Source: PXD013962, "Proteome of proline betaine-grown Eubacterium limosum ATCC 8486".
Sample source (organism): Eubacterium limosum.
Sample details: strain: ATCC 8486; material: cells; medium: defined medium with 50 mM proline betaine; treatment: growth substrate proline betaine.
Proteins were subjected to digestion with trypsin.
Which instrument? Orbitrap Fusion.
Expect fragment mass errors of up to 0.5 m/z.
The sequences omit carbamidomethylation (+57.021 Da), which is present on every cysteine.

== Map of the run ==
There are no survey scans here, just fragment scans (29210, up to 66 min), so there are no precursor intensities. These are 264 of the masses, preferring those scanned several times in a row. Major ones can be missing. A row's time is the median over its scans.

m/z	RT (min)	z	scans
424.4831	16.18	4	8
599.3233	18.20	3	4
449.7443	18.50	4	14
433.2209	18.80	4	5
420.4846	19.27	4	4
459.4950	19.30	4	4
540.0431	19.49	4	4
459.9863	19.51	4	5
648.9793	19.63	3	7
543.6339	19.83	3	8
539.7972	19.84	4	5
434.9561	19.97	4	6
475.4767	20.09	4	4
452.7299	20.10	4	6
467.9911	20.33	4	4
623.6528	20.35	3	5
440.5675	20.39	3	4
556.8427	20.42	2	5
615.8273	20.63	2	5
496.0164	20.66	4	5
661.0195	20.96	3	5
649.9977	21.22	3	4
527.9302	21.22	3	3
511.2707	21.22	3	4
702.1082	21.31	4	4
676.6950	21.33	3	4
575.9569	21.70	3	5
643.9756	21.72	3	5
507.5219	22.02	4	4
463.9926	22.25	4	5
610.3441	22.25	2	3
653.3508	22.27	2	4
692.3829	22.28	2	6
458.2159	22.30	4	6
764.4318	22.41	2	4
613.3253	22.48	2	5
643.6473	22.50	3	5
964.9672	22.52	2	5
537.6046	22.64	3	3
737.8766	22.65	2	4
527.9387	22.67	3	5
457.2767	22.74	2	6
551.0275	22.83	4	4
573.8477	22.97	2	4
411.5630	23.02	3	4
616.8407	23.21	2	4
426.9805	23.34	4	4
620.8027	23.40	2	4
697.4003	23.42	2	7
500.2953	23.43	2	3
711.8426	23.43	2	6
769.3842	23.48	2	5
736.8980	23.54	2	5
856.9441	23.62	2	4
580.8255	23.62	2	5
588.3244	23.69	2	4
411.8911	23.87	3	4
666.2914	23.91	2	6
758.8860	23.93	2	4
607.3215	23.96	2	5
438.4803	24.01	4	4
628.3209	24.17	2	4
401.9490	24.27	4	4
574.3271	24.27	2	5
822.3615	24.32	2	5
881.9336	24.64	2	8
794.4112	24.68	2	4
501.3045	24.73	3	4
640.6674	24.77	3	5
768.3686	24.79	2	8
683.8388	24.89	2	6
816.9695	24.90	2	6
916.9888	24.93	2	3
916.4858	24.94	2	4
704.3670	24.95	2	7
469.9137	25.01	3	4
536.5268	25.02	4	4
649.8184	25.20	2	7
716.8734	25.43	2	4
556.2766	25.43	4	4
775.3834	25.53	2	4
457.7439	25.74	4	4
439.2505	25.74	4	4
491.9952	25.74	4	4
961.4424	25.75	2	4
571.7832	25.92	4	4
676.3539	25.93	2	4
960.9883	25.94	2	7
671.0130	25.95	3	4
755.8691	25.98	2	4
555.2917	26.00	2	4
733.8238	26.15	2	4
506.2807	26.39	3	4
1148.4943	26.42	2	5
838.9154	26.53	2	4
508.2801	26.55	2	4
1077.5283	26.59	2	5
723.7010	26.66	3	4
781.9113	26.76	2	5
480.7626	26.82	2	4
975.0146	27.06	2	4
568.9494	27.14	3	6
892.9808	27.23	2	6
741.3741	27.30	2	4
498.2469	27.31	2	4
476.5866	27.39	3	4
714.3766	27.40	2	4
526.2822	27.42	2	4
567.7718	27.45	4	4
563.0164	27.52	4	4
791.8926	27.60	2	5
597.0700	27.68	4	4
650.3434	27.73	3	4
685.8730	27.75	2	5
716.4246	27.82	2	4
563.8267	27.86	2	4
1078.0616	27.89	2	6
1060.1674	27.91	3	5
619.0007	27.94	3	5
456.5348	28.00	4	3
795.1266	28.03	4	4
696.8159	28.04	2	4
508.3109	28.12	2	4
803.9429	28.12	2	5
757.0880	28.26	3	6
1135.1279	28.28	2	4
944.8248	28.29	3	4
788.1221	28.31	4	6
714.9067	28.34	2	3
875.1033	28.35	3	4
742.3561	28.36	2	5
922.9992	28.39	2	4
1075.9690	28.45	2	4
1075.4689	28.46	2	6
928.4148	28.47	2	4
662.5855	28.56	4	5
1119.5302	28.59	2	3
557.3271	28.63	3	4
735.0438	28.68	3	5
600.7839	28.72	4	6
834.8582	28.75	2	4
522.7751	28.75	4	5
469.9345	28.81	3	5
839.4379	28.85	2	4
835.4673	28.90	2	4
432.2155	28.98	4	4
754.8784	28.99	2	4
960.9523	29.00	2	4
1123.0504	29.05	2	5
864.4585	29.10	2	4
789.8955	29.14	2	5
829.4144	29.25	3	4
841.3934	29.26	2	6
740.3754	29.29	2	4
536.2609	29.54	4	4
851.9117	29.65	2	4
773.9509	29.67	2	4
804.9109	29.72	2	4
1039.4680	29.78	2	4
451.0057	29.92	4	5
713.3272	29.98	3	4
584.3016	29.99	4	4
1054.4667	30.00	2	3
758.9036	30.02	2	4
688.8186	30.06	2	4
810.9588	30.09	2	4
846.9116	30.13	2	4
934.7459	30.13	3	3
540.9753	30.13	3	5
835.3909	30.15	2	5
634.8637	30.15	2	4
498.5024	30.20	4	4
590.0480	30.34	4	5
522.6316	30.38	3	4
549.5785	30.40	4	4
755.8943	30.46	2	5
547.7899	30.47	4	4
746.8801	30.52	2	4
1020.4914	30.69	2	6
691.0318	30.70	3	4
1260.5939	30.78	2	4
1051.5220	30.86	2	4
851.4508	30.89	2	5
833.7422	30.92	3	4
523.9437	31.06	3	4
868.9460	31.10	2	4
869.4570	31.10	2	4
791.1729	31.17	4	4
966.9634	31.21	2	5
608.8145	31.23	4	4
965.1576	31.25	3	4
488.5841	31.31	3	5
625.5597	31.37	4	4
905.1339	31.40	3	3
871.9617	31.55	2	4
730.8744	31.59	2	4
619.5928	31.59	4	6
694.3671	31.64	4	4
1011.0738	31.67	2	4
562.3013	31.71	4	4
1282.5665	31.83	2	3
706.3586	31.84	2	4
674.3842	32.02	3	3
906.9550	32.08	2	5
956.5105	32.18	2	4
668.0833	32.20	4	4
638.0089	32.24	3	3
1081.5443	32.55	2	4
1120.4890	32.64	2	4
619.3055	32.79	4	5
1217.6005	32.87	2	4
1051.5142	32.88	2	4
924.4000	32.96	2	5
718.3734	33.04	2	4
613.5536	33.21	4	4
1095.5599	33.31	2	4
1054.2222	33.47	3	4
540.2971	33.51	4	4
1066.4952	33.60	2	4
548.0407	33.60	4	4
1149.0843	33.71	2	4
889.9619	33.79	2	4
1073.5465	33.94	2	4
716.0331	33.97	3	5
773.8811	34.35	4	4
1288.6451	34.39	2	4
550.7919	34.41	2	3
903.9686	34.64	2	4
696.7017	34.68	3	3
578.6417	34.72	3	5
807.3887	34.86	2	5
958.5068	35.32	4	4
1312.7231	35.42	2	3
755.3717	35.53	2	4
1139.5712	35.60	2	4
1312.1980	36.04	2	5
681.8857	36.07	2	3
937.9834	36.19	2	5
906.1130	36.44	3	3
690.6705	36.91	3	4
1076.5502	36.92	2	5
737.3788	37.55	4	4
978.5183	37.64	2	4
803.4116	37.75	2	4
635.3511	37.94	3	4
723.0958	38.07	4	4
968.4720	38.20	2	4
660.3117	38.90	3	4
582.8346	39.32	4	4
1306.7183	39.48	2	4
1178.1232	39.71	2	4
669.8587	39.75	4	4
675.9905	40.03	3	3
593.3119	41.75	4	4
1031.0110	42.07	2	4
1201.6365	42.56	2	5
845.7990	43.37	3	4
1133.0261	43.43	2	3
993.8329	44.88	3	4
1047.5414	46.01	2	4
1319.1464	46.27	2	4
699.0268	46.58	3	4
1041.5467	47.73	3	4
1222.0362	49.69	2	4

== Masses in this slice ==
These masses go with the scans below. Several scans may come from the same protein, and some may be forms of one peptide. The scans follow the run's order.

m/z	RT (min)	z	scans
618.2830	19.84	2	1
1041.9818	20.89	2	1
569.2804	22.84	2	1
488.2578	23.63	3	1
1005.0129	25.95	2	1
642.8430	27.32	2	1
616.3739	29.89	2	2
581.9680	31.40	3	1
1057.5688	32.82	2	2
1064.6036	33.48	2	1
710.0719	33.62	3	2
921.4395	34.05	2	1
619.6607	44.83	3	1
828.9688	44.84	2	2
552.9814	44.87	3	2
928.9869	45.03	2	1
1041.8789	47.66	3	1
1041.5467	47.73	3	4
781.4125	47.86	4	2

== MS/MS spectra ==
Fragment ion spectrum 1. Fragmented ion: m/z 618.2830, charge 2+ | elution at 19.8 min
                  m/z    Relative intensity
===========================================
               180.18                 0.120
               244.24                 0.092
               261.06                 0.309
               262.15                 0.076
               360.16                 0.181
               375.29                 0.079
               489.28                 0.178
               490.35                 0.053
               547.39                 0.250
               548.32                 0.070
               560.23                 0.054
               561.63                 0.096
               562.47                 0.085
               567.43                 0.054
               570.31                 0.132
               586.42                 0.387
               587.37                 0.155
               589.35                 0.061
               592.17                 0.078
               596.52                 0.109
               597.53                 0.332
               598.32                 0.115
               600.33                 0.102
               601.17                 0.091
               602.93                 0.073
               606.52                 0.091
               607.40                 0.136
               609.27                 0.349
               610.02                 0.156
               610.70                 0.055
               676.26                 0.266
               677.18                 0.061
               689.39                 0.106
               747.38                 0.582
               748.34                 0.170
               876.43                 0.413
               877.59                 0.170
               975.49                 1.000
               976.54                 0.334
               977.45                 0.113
Annotation: y3 375.29, y5 547.39, y6 676.26, y7 747.38, y8 876.43, y9 975.49, b2 261.06, b3 360.16, b4 489.28, b5 560.23, b6 689.39, precursor-H2O(2+) 609.27, y5+i 548.32, y6+i 677.18, y7+i 748.34, y8+i 877.59, y9+i 976.54
Peptide: IM(ox)VEAEGDAER
Confidence in the match: near certain, 99%
From: ATPase (B2M23_10095, A0AAC9QTZ6)

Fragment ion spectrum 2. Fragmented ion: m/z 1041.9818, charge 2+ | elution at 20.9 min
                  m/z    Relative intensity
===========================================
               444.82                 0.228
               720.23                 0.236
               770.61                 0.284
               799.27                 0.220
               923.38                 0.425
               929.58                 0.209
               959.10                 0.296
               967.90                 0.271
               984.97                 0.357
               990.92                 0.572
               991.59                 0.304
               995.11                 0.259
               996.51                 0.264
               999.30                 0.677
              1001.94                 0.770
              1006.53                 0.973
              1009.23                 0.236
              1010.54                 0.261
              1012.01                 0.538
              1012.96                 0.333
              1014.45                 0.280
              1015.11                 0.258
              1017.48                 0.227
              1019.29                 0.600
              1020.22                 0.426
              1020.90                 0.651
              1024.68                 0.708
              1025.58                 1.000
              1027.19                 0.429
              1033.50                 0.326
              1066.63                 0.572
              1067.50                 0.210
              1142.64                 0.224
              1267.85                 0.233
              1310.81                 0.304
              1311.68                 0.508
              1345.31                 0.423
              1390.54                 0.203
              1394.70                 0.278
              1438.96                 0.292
Annotation: no ion series assigned
Peptide: unassigned

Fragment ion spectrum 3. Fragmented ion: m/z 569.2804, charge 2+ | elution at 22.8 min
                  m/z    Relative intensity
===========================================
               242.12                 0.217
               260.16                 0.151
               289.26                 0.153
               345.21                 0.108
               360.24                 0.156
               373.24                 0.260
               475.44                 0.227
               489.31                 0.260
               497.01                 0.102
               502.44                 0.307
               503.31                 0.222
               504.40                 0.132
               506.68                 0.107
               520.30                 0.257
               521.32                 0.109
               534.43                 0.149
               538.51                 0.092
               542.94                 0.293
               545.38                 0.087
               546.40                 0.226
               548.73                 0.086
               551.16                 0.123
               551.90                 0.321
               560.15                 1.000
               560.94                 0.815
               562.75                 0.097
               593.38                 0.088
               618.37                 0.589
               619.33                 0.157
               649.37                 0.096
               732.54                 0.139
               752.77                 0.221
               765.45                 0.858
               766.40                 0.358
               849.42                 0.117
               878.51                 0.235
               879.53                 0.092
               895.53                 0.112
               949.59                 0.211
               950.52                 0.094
Annotation: y2 289.26, y3 360.24, y4 489.31, y5 618.37, y6 765.45, y7 878.51, y8 949.59, y8(2+) 475.44, b3 260.16, b4 373.24, b5 520.30, b6 649.37, b8 849.42, b3-H2O 242.12, a4 345.21, precursor-H2O(2+) 560.15, b5+i 521.32, y5+i 619.33, y6+i 766.40, y7+i 879.53, y8+i 950.52
Peptide: STALFEEANR
Confidence in the match: near certain, 99%
From: Glutamate-1-semialdehyde 2,1-aminomutase (hemL, A0AAC9QZ25)

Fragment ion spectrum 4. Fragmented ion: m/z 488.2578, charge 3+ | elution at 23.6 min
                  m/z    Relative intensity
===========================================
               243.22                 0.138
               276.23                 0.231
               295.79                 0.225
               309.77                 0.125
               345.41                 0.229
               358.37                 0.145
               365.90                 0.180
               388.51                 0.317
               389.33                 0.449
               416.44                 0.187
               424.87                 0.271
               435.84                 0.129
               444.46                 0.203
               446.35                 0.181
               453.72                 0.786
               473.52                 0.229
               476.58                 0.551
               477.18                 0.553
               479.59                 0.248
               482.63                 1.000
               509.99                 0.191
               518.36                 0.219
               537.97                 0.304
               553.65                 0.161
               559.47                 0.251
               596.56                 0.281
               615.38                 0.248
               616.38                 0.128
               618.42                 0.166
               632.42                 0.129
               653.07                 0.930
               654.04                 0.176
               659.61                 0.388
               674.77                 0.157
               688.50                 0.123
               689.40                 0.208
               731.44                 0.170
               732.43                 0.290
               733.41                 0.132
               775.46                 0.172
Annotation: y2 276.23, y3 389.33, y4 518.36, y5 632.42, y7(2+) 424.87, b5 615.38, b6(2+) 365.90, b8(2+) 473.52, b9(2+) 537.97, precursor-H2O(3+) 482.63, b5+i 616.38
Peptide: LKEMIDTNEITR
Confidence in the match: near certain, 99%
From: ATPase (B2M23_10095, A0AAC9QTZ6)

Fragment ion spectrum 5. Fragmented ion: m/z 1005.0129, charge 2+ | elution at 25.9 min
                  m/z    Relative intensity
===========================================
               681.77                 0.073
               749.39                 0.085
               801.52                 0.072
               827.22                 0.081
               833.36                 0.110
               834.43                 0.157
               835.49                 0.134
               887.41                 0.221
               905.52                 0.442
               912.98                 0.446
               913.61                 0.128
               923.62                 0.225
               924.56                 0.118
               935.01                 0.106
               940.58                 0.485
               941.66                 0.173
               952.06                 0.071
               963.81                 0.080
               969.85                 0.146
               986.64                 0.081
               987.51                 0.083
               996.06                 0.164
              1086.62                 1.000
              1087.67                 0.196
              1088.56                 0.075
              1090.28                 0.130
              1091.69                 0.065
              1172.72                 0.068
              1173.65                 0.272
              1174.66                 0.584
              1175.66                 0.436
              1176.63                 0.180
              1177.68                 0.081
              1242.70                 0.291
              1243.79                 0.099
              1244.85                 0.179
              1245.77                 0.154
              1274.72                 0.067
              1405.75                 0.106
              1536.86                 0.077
Annotation: y9 801.52, y12 1086.62, y14 1242.70, y15 1405.75, b10 923.62, b8-H2O 749.39, b10-H2O 905.52, precursor-H2O(2+) 996.06, b10+i 924.56, y12+i 1087.67, y14+i 1243.79
Peptide: SGSGTLTYGVPTSPGVTAGTAK
Confidence in the match: toss-up, 60%
From: Glutamate-1-semialdehyde 2,1-aminomutase (hemL, A0AAC9QZ25), if the peptide is right

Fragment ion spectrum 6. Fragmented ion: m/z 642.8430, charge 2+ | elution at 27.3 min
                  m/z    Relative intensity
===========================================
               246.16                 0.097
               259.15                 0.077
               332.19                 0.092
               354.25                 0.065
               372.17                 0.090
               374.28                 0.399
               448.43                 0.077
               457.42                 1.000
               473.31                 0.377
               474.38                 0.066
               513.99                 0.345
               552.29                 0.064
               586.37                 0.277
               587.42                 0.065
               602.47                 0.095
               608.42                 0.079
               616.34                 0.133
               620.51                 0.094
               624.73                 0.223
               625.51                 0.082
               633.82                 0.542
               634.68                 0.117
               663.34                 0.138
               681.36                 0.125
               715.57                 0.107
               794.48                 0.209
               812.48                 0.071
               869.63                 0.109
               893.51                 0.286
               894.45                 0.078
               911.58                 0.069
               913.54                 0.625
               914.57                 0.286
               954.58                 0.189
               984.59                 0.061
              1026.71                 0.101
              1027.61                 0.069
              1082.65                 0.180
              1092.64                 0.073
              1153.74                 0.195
Annotation: y2 246.16, y3 374.28, y4 473.31, y5 586.37, y6 715.57, y8 913.54, y8(2+) 457.42, y9 1026.71, y9(2+) 513.99, b2 259.15, b3 372.17, b7 812.48, b8 911.58, y8-H2O(2+) 448.43, b3-H2O 354.25, b5-H2O 552.29, b6-H2O 681.36, b7-H2O 794.48, b8-H2O 893.51, b10-H2O 1092.64, a10 1082.65, precursor-H2O(2+) 633.82, y4+i 474.38, y5+i 587.42, b8-H2O+i 894.45, y8+i 914.57, y9+i 1027.61
Peptide: EELPTELVQAR
Confidence in the match: near certain, 99%
From: ATPase (B2M23_10095, A0AAC9QTZ6)

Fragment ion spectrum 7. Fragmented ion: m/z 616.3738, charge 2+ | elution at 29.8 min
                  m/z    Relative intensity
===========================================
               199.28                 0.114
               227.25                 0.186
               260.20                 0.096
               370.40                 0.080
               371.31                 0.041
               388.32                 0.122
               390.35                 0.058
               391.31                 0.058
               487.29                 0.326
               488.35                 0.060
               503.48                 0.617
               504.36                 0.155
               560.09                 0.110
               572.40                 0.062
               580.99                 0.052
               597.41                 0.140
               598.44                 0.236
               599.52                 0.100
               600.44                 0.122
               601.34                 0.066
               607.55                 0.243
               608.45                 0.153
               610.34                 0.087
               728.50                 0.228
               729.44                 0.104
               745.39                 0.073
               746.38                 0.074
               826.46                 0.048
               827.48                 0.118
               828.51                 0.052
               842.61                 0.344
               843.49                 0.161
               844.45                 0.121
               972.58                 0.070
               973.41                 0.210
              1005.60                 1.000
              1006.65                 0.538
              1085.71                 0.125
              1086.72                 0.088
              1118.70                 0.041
Annotation: y2 260.20, y3 388.32, y6 728.50, y7 842.61, y8 1005.60, y8(2+) 503.48, y9 1118.70, y9(2+) 560.09, b2 227.25, b3 390.35, b4 504.36, b6 745.39, b8 972.58, b9 1085.71, y5-H2O 597.41, y5-NH3 598.44, b5-NH3 600.44, b7-H2O 826.46, b7-NH3 827.48, a2 199.28, y4 or b4-NH3 487.29, precursor-H2O(2+) 607.55, y5-NH3+i 599.52, y6+i 729.44, b7-NH3+i 828.51, y7+i 843.49, y8+i 1006.65, b9+i 1086.72
Peptide: ILYNLQVQLK
Confidence in the match: near certain, 99%
From: ATPase (B2M23_10095, A0AAC9QTZ6)

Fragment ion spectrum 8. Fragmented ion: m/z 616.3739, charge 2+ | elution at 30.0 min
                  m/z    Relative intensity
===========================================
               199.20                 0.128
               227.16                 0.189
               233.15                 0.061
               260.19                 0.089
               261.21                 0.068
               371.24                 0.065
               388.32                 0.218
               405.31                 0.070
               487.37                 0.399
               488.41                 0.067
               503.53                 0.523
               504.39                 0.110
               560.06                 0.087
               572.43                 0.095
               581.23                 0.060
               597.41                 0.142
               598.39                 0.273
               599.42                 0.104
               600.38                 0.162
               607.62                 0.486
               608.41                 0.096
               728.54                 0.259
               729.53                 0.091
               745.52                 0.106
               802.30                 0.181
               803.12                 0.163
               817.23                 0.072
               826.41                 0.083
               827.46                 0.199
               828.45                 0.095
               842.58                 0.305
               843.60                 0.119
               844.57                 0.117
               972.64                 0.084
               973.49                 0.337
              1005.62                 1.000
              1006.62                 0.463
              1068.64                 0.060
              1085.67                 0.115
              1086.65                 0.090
The same precursor as scan 7 and at about the same time. Shared peaks include that scan's b9, y2, y3, y6, y7, y8, y8(2+) and y9(2+).
Annotation: y2 260.19, y3 388.32, y4 487.37, y6 728.54, y7 842.58, y8 1005.62, y8(2+) 503.53, y9(2+) 560.06, b2 227.16, b6 745.52, b7 844.57, b8 972.64, b9 1085.67, y3-NH3 371.24, y5-H2O 597.41, y5-NH3 598.39, b5-NH3 600.38, b7-NH3 827.46, b9-NH3 1068.64, a2 199.20, precursor-H2O(2+) 607.62, y4+i 488.41, y6+i 729.53, b7-NH3+i 828.45, y7+i 843.60, y8+i 1006.62, b9+i 1086.65
Peptide: ILYNLQVQLK
Confidence in the match: near certain, 99%
From: ATPase (B2M23_10095, A0AAC9QTZ6)

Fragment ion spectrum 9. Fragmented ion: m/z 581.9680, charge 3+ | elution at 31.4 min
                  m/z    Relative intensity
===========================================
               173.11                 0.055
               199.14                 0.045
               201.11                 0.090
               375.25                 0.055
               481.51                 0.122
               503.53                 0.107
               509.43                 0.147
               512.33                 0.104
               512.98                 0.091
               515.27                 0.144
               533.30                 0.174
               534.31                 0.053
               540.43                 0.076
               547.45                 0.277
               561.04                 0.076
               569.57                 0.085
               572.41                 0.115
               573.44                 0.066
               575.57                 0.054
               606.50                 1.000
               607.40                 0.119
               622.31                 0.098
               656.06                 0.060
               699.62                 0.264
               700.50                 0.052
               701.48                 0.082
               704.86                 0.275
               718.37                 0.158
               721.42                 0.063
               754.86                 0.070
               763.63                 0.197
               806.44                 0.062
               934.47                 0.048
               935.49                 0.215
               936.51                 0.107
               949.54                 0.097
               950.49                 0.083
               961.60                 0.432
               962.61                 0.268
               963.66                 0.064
Annotation: y9(2+) 512.33, y11(2+) 606.50, y12(2+) 656.06, y13(2+) 699.62, y14(2+) 763.63, y14(3+) 509.43, b5 533.30, b7 721.42, b2-H2O 201.11, b6-H2O 572.41, b5+i 534.31
Peptide: AFQSVGMPPIFIDHGK
Confidence in the match: very likely, 90%
From: Glutamate-1-semialdehyde 2,1-aminomutase (hemL, A0AAC9QZ25)

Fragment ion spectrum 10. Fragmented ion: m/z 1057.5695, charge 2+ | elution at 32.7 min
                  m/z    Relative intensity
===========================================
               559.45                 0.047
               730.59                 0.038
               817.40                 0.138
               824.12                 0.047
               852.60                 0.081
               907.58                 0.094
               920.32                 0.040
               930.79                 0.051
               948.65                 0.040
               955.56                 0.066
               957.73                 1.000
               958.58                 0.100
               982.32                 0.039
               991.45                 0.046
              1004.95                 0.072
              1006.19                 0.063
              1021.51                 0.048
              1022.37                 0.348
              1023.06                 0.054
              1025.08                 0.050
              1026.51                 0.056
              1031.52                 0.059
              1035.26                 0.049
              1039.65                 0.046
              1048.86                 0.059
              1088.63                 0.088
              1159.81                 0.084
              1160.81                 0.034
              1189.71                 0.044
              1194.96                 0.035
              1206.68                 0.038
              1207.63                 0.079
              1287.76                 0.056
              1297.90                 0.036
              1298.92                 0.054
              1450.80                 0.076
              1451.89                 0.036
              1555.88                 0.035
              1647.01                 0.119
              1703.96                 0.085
Annotation: y5 559.45, y7 730.59, y8 817.40, y9 930.79, y10 1031.52, y11 1088.63, y12 1159.81, y13 1287.76, y14 1450.80, y16 1647.01, y16(2+) 824.12, y17 1703.96, y17(2+) 852.60, y19(2+) 957.73, b9 955.56, b10 1026.51, b13 1297.90, b16 1555.88, precursor-H2O(2+) 1048.86, y12+i 1160.81, y14+i 1451.89
Peptide: LSPLGPVYQAGTLSGNPIAMK
Confidence in the match: near certain, 99%
From: Glutamate-1-semialdehyde 2,1-aminomutase (hemL, A0AAC9QZ25)

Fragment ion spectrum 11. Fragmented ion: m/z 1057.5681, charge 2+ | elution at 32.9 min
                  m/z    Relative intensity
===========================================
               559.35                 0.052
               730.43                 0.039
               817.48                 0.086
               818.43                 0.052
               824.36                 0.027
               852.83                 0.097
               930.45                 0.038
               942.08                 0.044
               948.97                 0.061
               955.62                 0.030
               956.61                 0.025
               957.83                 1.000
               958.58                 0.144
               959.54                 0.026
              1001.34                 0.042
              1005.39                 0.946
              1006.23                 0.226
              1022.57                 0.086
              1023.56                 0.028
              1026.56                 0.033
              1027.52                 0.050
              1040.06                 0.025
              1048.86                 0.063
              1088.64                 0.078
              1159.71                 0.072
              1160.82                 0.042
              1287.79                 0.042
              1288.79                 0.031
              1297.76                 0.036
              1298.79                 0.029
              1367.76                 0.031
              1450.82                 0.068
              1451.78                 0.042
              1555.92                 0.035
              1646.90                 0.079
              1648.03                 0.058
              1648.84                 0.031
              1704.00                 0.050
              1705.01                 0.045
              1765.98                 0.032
The same precursor as scan 10 and at about the same time. Recurring here: that scan's y11, y12, y13, y14, y16, y17, y17(2+) and y19(2+).
Annotation: y5 559.35, y7 730.43, y8 817.48, y9 930.45, y11 1088.64, y12 1159.71, y13 1287.79, y14 1450.82, y16 1646.90, y17 1704.00, y17(2+) 852.83, y19(2+) 957.83, b9 955.62, b10 1026.56, b13 1297.76, b16 1555.92, b18 1765.98, b14-NH3 1367.76, precursor-H2O(2+) 1048.86, y8+i 818.43, y12+i 1160.82, y13+i 1288.79, b13+i 1298.79, y14+i 1451.78, y16+i 1648.03, y17+i 1705.01
Peptide: LSPLGPVYQAGTLSGNPIAMK
Confidence in the match: near certain, 99%
From: Glutamate-1-semialdehyde 2,1-aminomutase (hemL, A0AAC9QZ25)

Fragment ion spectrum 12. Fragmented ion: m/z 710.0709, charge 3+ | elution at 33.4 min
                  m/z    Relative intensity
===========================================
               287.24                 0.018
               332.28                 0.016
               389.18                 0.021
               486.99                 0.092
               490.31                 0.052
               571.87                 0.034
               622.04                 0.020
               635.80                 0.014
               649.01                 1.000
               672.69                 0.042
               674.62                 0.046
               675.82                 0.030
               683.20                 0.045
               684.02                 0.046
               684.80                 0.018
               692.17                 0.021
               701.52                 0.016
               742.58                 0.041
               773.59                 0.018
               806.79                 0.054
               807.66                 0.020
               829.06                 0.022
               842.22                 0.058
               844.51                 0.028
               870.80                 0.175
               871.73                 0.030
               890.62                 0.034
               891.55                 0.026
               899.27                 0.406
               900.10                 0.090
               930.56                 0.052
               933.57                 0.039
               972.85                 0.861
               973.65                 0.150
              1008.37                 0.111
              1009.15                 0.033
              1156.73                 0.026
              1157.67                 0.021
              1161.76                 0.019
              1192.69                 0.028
Annotation: y8 844.51, y9(2+) 486.99, y11(2+) 571.87, y14(2+) 742.58, y15(2+) 806.79, y16(2+) 842.22, y17(2+) 870.80, y18(2+) 899.27, y19(2+) 972.85, y19(3+) 649.01, y20(2+) 1008.37, b3 332.28, b4 389.18, b12 1156.73, b12+i 1157.67
Peptide: LAFGGAQEVLGIKPDLTTLGK
Confidence in the match: very likely, 90%
From: Glutamate-1-semialdehyde 2,1-aminomutase (hemL, A0AAC9QZ25)

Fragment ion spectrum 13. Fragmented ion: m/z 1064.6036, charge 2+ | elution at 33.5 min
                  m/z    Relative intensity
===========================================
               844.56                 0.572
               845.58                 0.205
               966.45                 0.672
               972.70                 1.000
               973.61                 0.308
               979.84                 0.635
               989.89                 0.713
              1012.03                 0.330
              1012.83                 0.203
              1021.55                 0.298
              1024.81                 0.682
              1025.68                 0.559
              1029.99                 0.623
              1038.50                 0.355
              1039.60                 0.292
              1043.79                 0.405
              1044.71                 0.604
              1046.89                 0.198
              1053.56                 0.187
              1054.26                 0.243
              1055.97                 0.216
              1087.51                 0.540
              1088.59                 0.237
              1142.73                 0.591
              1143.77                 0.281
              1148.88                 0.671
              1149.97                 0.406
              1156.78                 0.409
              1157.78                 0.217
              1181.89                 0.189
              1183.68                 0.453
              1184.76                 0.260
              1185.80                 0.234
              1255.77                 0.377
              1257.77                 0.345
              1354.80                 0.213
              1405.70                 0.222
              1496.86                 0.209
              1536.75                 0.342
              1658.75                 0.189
Annotation: y8 844.56, y9 972.70, y11 1142.73, y12 1255.77, y13 1354.80, b11 1043.79, b12 1156.78, b15 1496.86, precursor-H2O(2+) 1055.97, y9+i 973.61, y11+i 1143.77, b12+i 1157.78
Peptide: LAFGGAQEVLGIKPDLTTLGK
Confidence in the match: very likely, 90%
From: Glutamate-1-semialdehyde 2,1-aminomutase (hemL, A0AAC9QZ25)

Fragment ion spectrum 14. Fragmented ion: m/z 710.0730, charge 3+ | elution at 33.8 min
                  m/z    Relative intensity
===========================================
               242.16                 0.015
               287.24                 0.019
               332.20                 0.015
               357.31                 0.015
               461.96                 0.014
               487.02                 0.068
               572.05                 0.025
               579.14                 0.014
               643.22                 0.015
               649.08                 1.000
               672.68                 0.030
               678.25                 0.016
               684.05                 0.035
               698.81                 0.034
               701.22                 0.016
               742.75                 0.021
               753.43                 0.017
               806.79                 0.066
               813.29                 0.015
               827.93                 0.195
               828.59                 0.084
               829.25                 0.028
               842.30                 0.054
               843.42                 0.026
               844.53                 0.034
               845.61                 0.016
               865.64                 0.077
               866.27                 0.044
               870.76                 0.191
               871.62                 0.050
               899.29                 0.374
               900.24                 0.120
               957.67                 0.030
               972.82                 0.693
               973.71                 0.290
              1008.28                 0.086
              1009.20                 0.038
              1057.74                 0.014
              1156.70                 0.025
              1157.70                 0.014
Same precursor as scan 12 and at about the same time. Recurring here: scan 12's y11(2+), y14(2+), y15(2+), y16(2+), y17(2+), y18(2+), y19(3+) and y20(2+).
Annotation: y8 844.53, y9(2+) 487.02, y11(2+) 572.05, y14(2+) 742.75, y15(2+) 806.79, y16(2+) 842.30, y17(2+) 870.76, y18(2+) 899.29, y19(3+) 649.08, y20(2+) 1008.28, y20(3+) 672.68, b12 1156.70, y19(2+) or y9 972.82, y8+i 845.61, b12+i 1157.70
Peptide: LAFGGAQEVLGIKPDLTTLGK
Confidence in the match: near certain, 99%
From: Glutamate-1-semialdehyde 2,1-aminomutase (hemL, A0AAC9QZ25)

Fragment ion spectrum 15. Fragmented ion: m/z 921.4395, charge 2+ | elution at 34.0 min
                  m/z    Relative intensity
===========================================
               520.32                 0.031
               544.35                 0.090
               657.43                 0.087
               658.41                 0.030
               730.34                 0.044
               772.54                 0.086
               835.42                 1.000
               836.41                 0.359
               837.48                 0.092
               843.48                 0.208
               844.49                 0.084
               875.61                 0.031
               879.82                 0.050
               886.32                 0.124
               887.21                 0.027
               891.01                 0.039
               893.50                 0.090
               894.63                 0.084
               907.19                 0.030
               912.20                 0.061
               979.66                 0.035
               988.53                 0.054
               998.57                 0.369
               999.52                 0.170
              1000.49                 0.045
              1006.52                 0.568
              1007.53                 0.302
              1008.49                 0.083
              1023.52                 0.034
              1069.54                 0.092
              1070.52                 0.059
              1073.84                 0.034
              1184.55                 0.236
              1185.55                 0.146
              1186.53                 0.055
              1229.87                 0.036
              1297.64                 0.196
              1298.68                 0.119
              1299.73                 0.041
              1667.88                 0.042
Annotation: y4 520.32, y7 835.42, y8 998.57, y9 1069.54, y10 1184.55, y11 1297.64, b5 544.35, b6 657.43, b7 772.54, b8 843.48, b9 1006.52, b9-H2O 988.53, precursor-H2O(2+) 912.20, b6+i 658.41, y7+i 836.41, b8+i 844.49, y8+i 999.52, b9+i 1007.53, y9+i 1070.52, y10+i 1185.55, y11+i 1298.68
Peptide: VAEMIIDAYPSMDMVR selected as M+1
Confidence in the match: very likely, 90%
From: Glutamate-1-semialdehyde 2,1-aminomutase (hemL, A0AAC9QZ25)

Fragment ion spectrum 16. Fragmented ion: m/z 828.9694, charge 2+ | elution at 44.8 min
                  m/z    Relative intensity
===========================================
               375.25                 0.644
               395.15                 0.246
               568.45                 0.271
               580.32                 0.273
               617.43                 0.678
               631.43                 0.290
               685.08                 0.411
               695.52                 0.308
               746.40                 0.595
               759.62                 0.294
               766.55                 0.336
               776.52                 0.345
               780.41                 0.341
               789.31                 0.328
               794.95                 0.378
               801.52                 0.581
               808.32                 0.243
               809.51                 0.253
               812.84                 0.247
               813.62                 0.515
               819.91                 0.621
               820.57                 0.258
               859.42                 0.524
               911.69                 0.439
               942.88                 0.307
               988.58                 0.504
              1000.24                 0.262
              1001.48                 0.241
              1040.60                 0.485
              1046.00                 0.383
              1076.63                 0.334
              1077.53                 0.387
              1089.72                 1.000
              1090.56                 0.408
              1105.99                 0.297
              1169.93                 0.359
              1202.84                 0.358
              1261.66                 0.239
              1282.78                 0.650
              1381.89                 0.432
Annotation: y3 375.25, y5 617.43, y6 746.40, y7 859.42, y8 988.58, y9 1089.72, y10 1202.84, b5 568.45, b8 911.69, b9 1040.60, b11 1282.78, b12 1381.89, precursor-H2O(2+) 819.91, y9+i 1090.56
Peptide: VLELLTELEELVEK
Confidence in the match: near certain, 99%
From: ATPase (B2M23_10095, A0AAC9QTZ6)

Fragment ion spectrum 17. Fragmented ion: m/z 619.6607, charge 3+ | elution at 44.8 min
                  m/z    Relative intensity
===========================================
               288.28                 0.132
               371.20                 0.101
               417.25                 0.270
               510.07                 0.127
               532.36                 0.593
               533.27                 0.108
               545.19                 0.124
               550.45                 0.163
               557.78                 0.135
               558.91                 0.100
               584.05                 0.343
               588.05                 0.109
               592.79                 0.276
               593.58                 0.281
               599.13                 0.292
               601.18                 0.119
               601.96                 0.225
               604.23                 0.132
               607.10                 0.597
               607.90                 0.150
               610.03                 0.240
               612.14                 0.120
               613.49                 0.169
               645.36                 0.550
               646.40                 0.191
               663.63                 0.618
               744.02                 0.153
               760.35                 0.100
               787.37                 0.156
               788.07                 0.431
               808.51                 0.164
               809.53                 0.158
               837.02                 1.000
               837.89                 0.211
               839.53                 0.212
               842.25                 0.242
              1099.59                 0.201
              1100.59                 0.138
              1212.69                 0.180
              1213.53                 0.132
Annotation: y2 288.28, y3 417.25, y4 532.36, y5 645.36, y8(2+) 510.07, y12(2+) 744.02, y13(2+) 787.37, y14(2+) 837.02, b4 371.20, b8 839.53, b10 1099.59, b10(2+) 550.45, b11 1212.69, b11(2+) 607.10, b12(2+) 663.63, b15(2+) 842.25, y4+i 533.27, y5+i 646.40, b10+i 1100.59, b11+i 1213.53
Peptide: ALVSPEEIMEIIDEIR
Confidence in the match: near certain, 99%
From: ATPase (B2M23_10095, A0AAC9QTZ6)

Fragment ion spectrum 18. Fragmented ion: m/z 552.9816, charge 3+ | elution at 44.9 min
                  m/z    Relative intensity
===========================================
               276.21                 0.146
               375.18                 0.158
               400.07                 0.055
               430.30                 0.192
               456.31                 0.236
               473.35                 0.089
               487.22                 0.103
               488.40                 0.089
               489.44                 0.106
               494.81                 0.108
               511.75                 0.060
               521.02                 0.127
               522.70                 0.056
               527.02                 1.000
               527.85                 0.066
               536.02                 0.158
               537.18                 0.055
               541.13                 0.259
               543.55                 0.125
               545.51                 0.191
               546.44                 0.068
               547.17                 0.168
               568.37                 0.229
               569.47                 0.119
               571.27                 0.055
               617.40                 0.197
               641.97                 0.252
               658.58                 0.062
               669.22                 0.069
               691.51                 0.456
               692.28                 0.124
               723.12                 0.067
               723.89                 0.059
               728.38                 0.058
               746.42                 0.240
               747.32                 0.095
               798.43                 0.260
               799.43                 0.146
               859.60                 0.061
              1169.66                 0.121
Same neutral mass as scan 16, at another charge and at about the same time. Shared peaks include that scan's b5, y3, y5, y6 and y7.
Annotation: y2 276.21, y3 375.18, y5 617.40, y6 746.42, y7 859.60, y7(2+) 430.30, y8(2+) 494.81, y9(2+) 545.51, y11(2+) 658.58, y12(2+) 723.12, b5 568.37, b7 798.43, b7(2+) 400.07, b8(2+) 456.31, b9(2+) 521.02, b10 1169.66, b11(2+) 641.97, b12(2+) 691.51, y6-H2O 728.38, b9-H2O(2+) 511.75, precursor-H2O(3+) 547.17, y6+i 747.32, b7+i 799.43
Peptide: VLELLTELEELVEK
Confidence in the match: near certain, 99%
From: ATPase (B2M23_10095, A0AAC9QTZ6)

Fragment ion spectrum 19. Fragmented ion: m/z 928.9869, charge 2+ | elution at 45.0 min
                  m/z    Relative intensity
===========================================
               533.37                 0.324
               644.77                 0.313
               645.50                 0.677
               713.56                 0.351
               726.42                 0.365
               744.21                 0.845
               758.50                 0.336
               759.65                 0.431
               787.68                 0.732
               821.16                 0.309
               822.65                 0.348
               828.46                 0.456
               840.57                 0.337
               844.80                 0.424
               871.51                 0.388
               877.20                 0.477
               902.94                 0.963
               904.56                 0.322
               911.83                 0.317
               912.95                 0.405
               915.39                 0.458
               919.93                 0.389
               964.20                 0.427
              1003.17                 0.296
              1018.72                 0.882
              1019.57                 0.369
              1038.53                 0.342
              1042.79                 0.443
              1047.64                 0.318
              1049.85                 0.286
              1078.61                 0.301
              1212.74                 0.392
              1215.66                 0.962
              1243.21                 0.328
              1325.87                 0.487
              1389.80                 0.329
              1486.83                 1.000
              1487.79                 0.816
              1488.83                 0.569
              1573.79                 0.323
The same neutral mass as scan 17, in a different charge state and at about the same time. The peaks in common include that scan's b11, y5, y12(2+) and y13(2+).
Annotation: y5 645.50, y6 758.50, y8 1018.72, y11 1389.80, y12 1486.83, y12(2+) 744.21, y13 1573.79, y13(2+) 787.68, b7 726.42, b11 1212.74, b12 1325.87, precursor-H2O(2+) 919.93, y8+i 1019.57, y12+i 1487.79
Peptide: ALVSPEEIMEIIDEIR
Confidence in the match: near certain, 99%
From: ATPase (B2M23_10095, A0AAC9QTZ6)

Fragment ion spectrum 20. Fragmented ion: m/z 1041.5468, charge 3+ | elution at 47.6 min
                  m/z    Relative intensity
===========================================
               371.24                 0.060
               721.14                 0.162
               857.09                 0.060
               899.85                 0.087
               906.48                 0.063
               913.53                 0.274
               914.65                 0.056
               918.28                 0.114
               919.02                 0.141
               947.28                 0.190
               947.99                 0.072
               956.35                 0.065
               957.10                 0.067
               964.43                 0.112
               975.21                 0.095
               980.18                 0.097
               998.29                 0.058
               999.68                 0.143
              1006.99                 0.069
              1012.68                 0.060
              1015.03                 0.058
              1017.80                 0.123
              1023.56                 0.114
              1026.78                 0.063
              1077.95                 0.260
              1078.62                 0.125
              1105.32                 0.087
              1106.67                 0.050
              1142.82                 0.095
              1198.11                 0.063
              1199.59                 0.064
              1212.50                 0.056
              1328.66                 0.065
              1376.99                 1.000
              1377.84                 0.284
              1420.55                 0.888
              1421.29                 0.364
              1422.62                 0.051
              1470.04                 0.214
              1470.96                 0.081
Against scan 17, the neutral mass is about 1265.66 Da heavier. Recurring here: scan 17's b4 and b11. Moved by the same mass, divided by the ion's charge: that scan's y8(2+) to 1142.82 (y19(2+) here), y12(2+) to 1376.99 (y23(2+) here), y13(2+) to 1420.55 (y24(2+) here), y14(2+) to 1470.04 (y25(2+) here).
Annotation: y8 913.53, y9 1026.78, y15(2+) 899.85, y16(2+) 956.35, y17(2+) 1012.68, y19(2+) 1142.82, y20(2+) 1199.59, y22(2+) 1328.66, y23(2+) 1376.99, y23(3+) 918.28, y24(2+) 1420.55, y25(2+) 1470.04, y25(3+) 980.18, b4 371.24, b11 1212.50, b19(2+) 1105.32, b13(2+) or y12(2+) 721.14, y24(3+) or y16-H2O(2+) 947.28, y8+i 914.65
Peptide: ALVSPEEIMEIIDEIREELPTELVQAR
Confidence in the match: very likely, 90%
From: ATPase (B2M23_10095, A0AAC9QTZ6)

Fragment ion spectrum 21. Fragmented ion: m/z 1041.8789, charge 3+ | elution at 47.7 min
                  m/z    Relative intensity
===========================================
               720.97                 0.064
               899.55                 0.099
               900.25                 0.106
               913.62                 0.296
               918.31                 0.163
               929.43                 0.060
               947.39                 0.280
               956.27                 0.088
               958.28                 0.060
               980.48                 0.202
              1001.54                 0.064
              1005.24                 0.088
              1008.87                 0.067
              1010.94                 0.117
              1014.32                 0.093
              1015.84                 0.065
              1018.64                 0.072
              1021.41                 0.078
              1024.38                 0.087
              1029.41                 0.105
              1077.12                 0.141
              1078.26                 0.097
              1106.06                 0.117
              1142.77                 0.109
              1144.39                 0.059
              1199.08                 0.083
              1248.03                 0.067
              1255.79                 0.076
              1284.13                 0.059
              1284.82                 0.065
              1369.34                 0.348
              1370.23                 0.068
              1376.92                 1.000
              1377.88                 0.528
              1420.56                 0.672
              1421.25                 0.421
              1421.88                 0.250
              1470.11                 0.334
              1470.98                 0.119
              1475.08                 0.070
Annotation: y8 913.62, y11 1284.82, y15(2+) 899.55, y16(2+) 956.27, y18(2+) 1077.12, y19(2+) 1142.77, y20(2+) 1199.08, y23(2+) 1376.92, y23(3+) 918.31, y24(2+) 1420.56, y25(2+) 1470.11, y25(3+) 980.48, b19(2+) 1106.06, b26(2+) 1475.08
Peptide: ALVSPEEIMEIIDEIREELPTELVQAR selected as M+1
Confidence in the match: long shot, 35%
From: ATPase (B2M23_10095, A0AAC9QTZ6), if the peptide is right

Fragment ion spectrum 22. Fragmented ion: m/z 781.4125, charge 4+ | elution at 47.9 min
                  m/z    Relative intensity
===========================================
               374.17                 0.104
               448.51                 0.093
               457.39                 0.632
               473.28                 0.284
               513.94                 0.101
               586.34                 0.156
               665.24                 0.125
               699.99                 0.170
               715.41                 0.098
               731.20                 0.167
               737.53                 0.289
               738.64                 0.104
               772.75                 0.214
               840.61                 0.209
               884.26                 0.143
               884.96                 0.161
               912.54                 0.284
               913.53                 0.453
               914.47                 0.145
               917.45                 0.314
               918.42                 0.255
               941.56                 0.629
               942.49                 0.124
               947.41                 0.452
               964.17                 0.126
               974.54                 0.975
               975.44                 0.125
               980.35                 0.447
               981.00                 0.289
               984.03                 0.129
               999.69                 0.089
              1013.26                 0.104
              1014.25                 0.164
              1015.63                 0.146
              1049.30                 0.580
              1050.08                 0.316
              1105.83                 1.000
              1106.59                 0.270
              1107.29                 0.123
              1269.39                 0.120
Compared with scan 6, the neutral mass is about 1837.95 Da heavier. Recurring here: scan 6's y3, y4, y5, y6, y8, y8(2+) and y9(2+).
Annotation: y3 374.17, y4 473.28, y5 586.34, y6 715.41, y8 913.53, y8(2+) 457.39, y9(2+) 513.94, y24(3+) 947.41, y25(3+) 980.35, b18(2+) 1049.30, b19(2+) 1105.83, b22(2+) 1269.39, y8+i 914.47
Peptide: ALVSPEEIMEIIDEIREELPTELVQAR
Confidence in the match: very likely, 90%
From: ATPase (B2M23_10095, A0AAC9QTZ6)

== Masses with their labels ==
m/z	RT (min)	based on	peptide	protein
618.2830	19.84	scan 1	IM(ox)VEAEGDAER	ATPase (A0AAC9QTZ6)
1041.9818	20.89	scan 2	no label	-
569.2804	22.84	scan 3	STALFEEANR	hemL
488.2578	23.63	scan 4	LKEMIDTNEITR	ATPase (A0AAC9QTZ6)
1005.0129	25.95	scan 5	SGSGTLTYGVPTSPGVTAGTAK (uncertain)	hemL, if the peptide is right
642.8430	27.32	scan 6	EELPTELVQAR	ATPase (A0AAC9QTZ6)
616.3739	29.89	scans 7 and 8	ILYNLQVQLK	ATPase (A0AAC9QTZ6)
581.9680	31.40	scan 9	AFQSVGMPPIFIDHGK	hemL
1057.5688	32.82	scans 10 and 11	LSPLGPVYQAGTLSGNPIAMK	hemL
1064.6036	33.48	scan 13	LAFGGAQEVLGIKPDLTTLGK	hemL
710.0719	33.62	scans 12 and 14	LAFGGAQEVLGIKPDLTTLGK	hemL
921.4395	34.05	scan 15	VAEMIIDAYPSMDMVR selected as M+1	hemL
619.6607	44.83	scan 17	ALVSPEEIMEIIDEIR	ATPase (A0AAC9QTZ6)
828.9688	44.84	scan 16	VLELLTELEELVEK	ATPase (A0AAC9QTZ6)
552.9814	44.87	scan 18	VLELLTELEELVEK	ATPase (A0AAC9QTZ6)
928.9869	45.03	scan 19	ALVSPEEIMEIIDEIR	ATPase (A0AAC9QTZ6)
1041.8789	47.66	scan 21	ALVSPEEIMEIIDEIREELPTELVQAR selected as M+1 (only a guess)	ATPase (A0AAC9QTZ6), if the peptide is right
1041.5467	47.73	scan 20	ALVSPEEIMEIIDEIREELPTELVQAR	ATPase (A0AAC9QTZ6)
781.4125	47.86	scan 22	ALVSPEEIMEIIDEIREELPTELVQAR	ATPase (A0AAC9QTZ6)

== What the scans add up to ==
- Scans 1, 4, 6, 7, 8, 16, 17, 18, 19, 20 and 22: 7 peptides of ATPase (B2M23_10095, A0AAC9QTZ6). These scans cover residues 3-16, 26-52, 61-71, 80-91 and 122-131 of its 148 residues. Scan 21 may belong here too.
- Scans 3, 9, 10, 11, 12, 13, 14 and 15: 5 peptides of Glutamate-1-semialdehyde 2,1-aminomutase (hemL, A0AAC9QZ25). These scans cover residues 6-15, 27-42, 97-112, 247-267 and 288-308 of its 429 residues. Scan 5 may belong here too.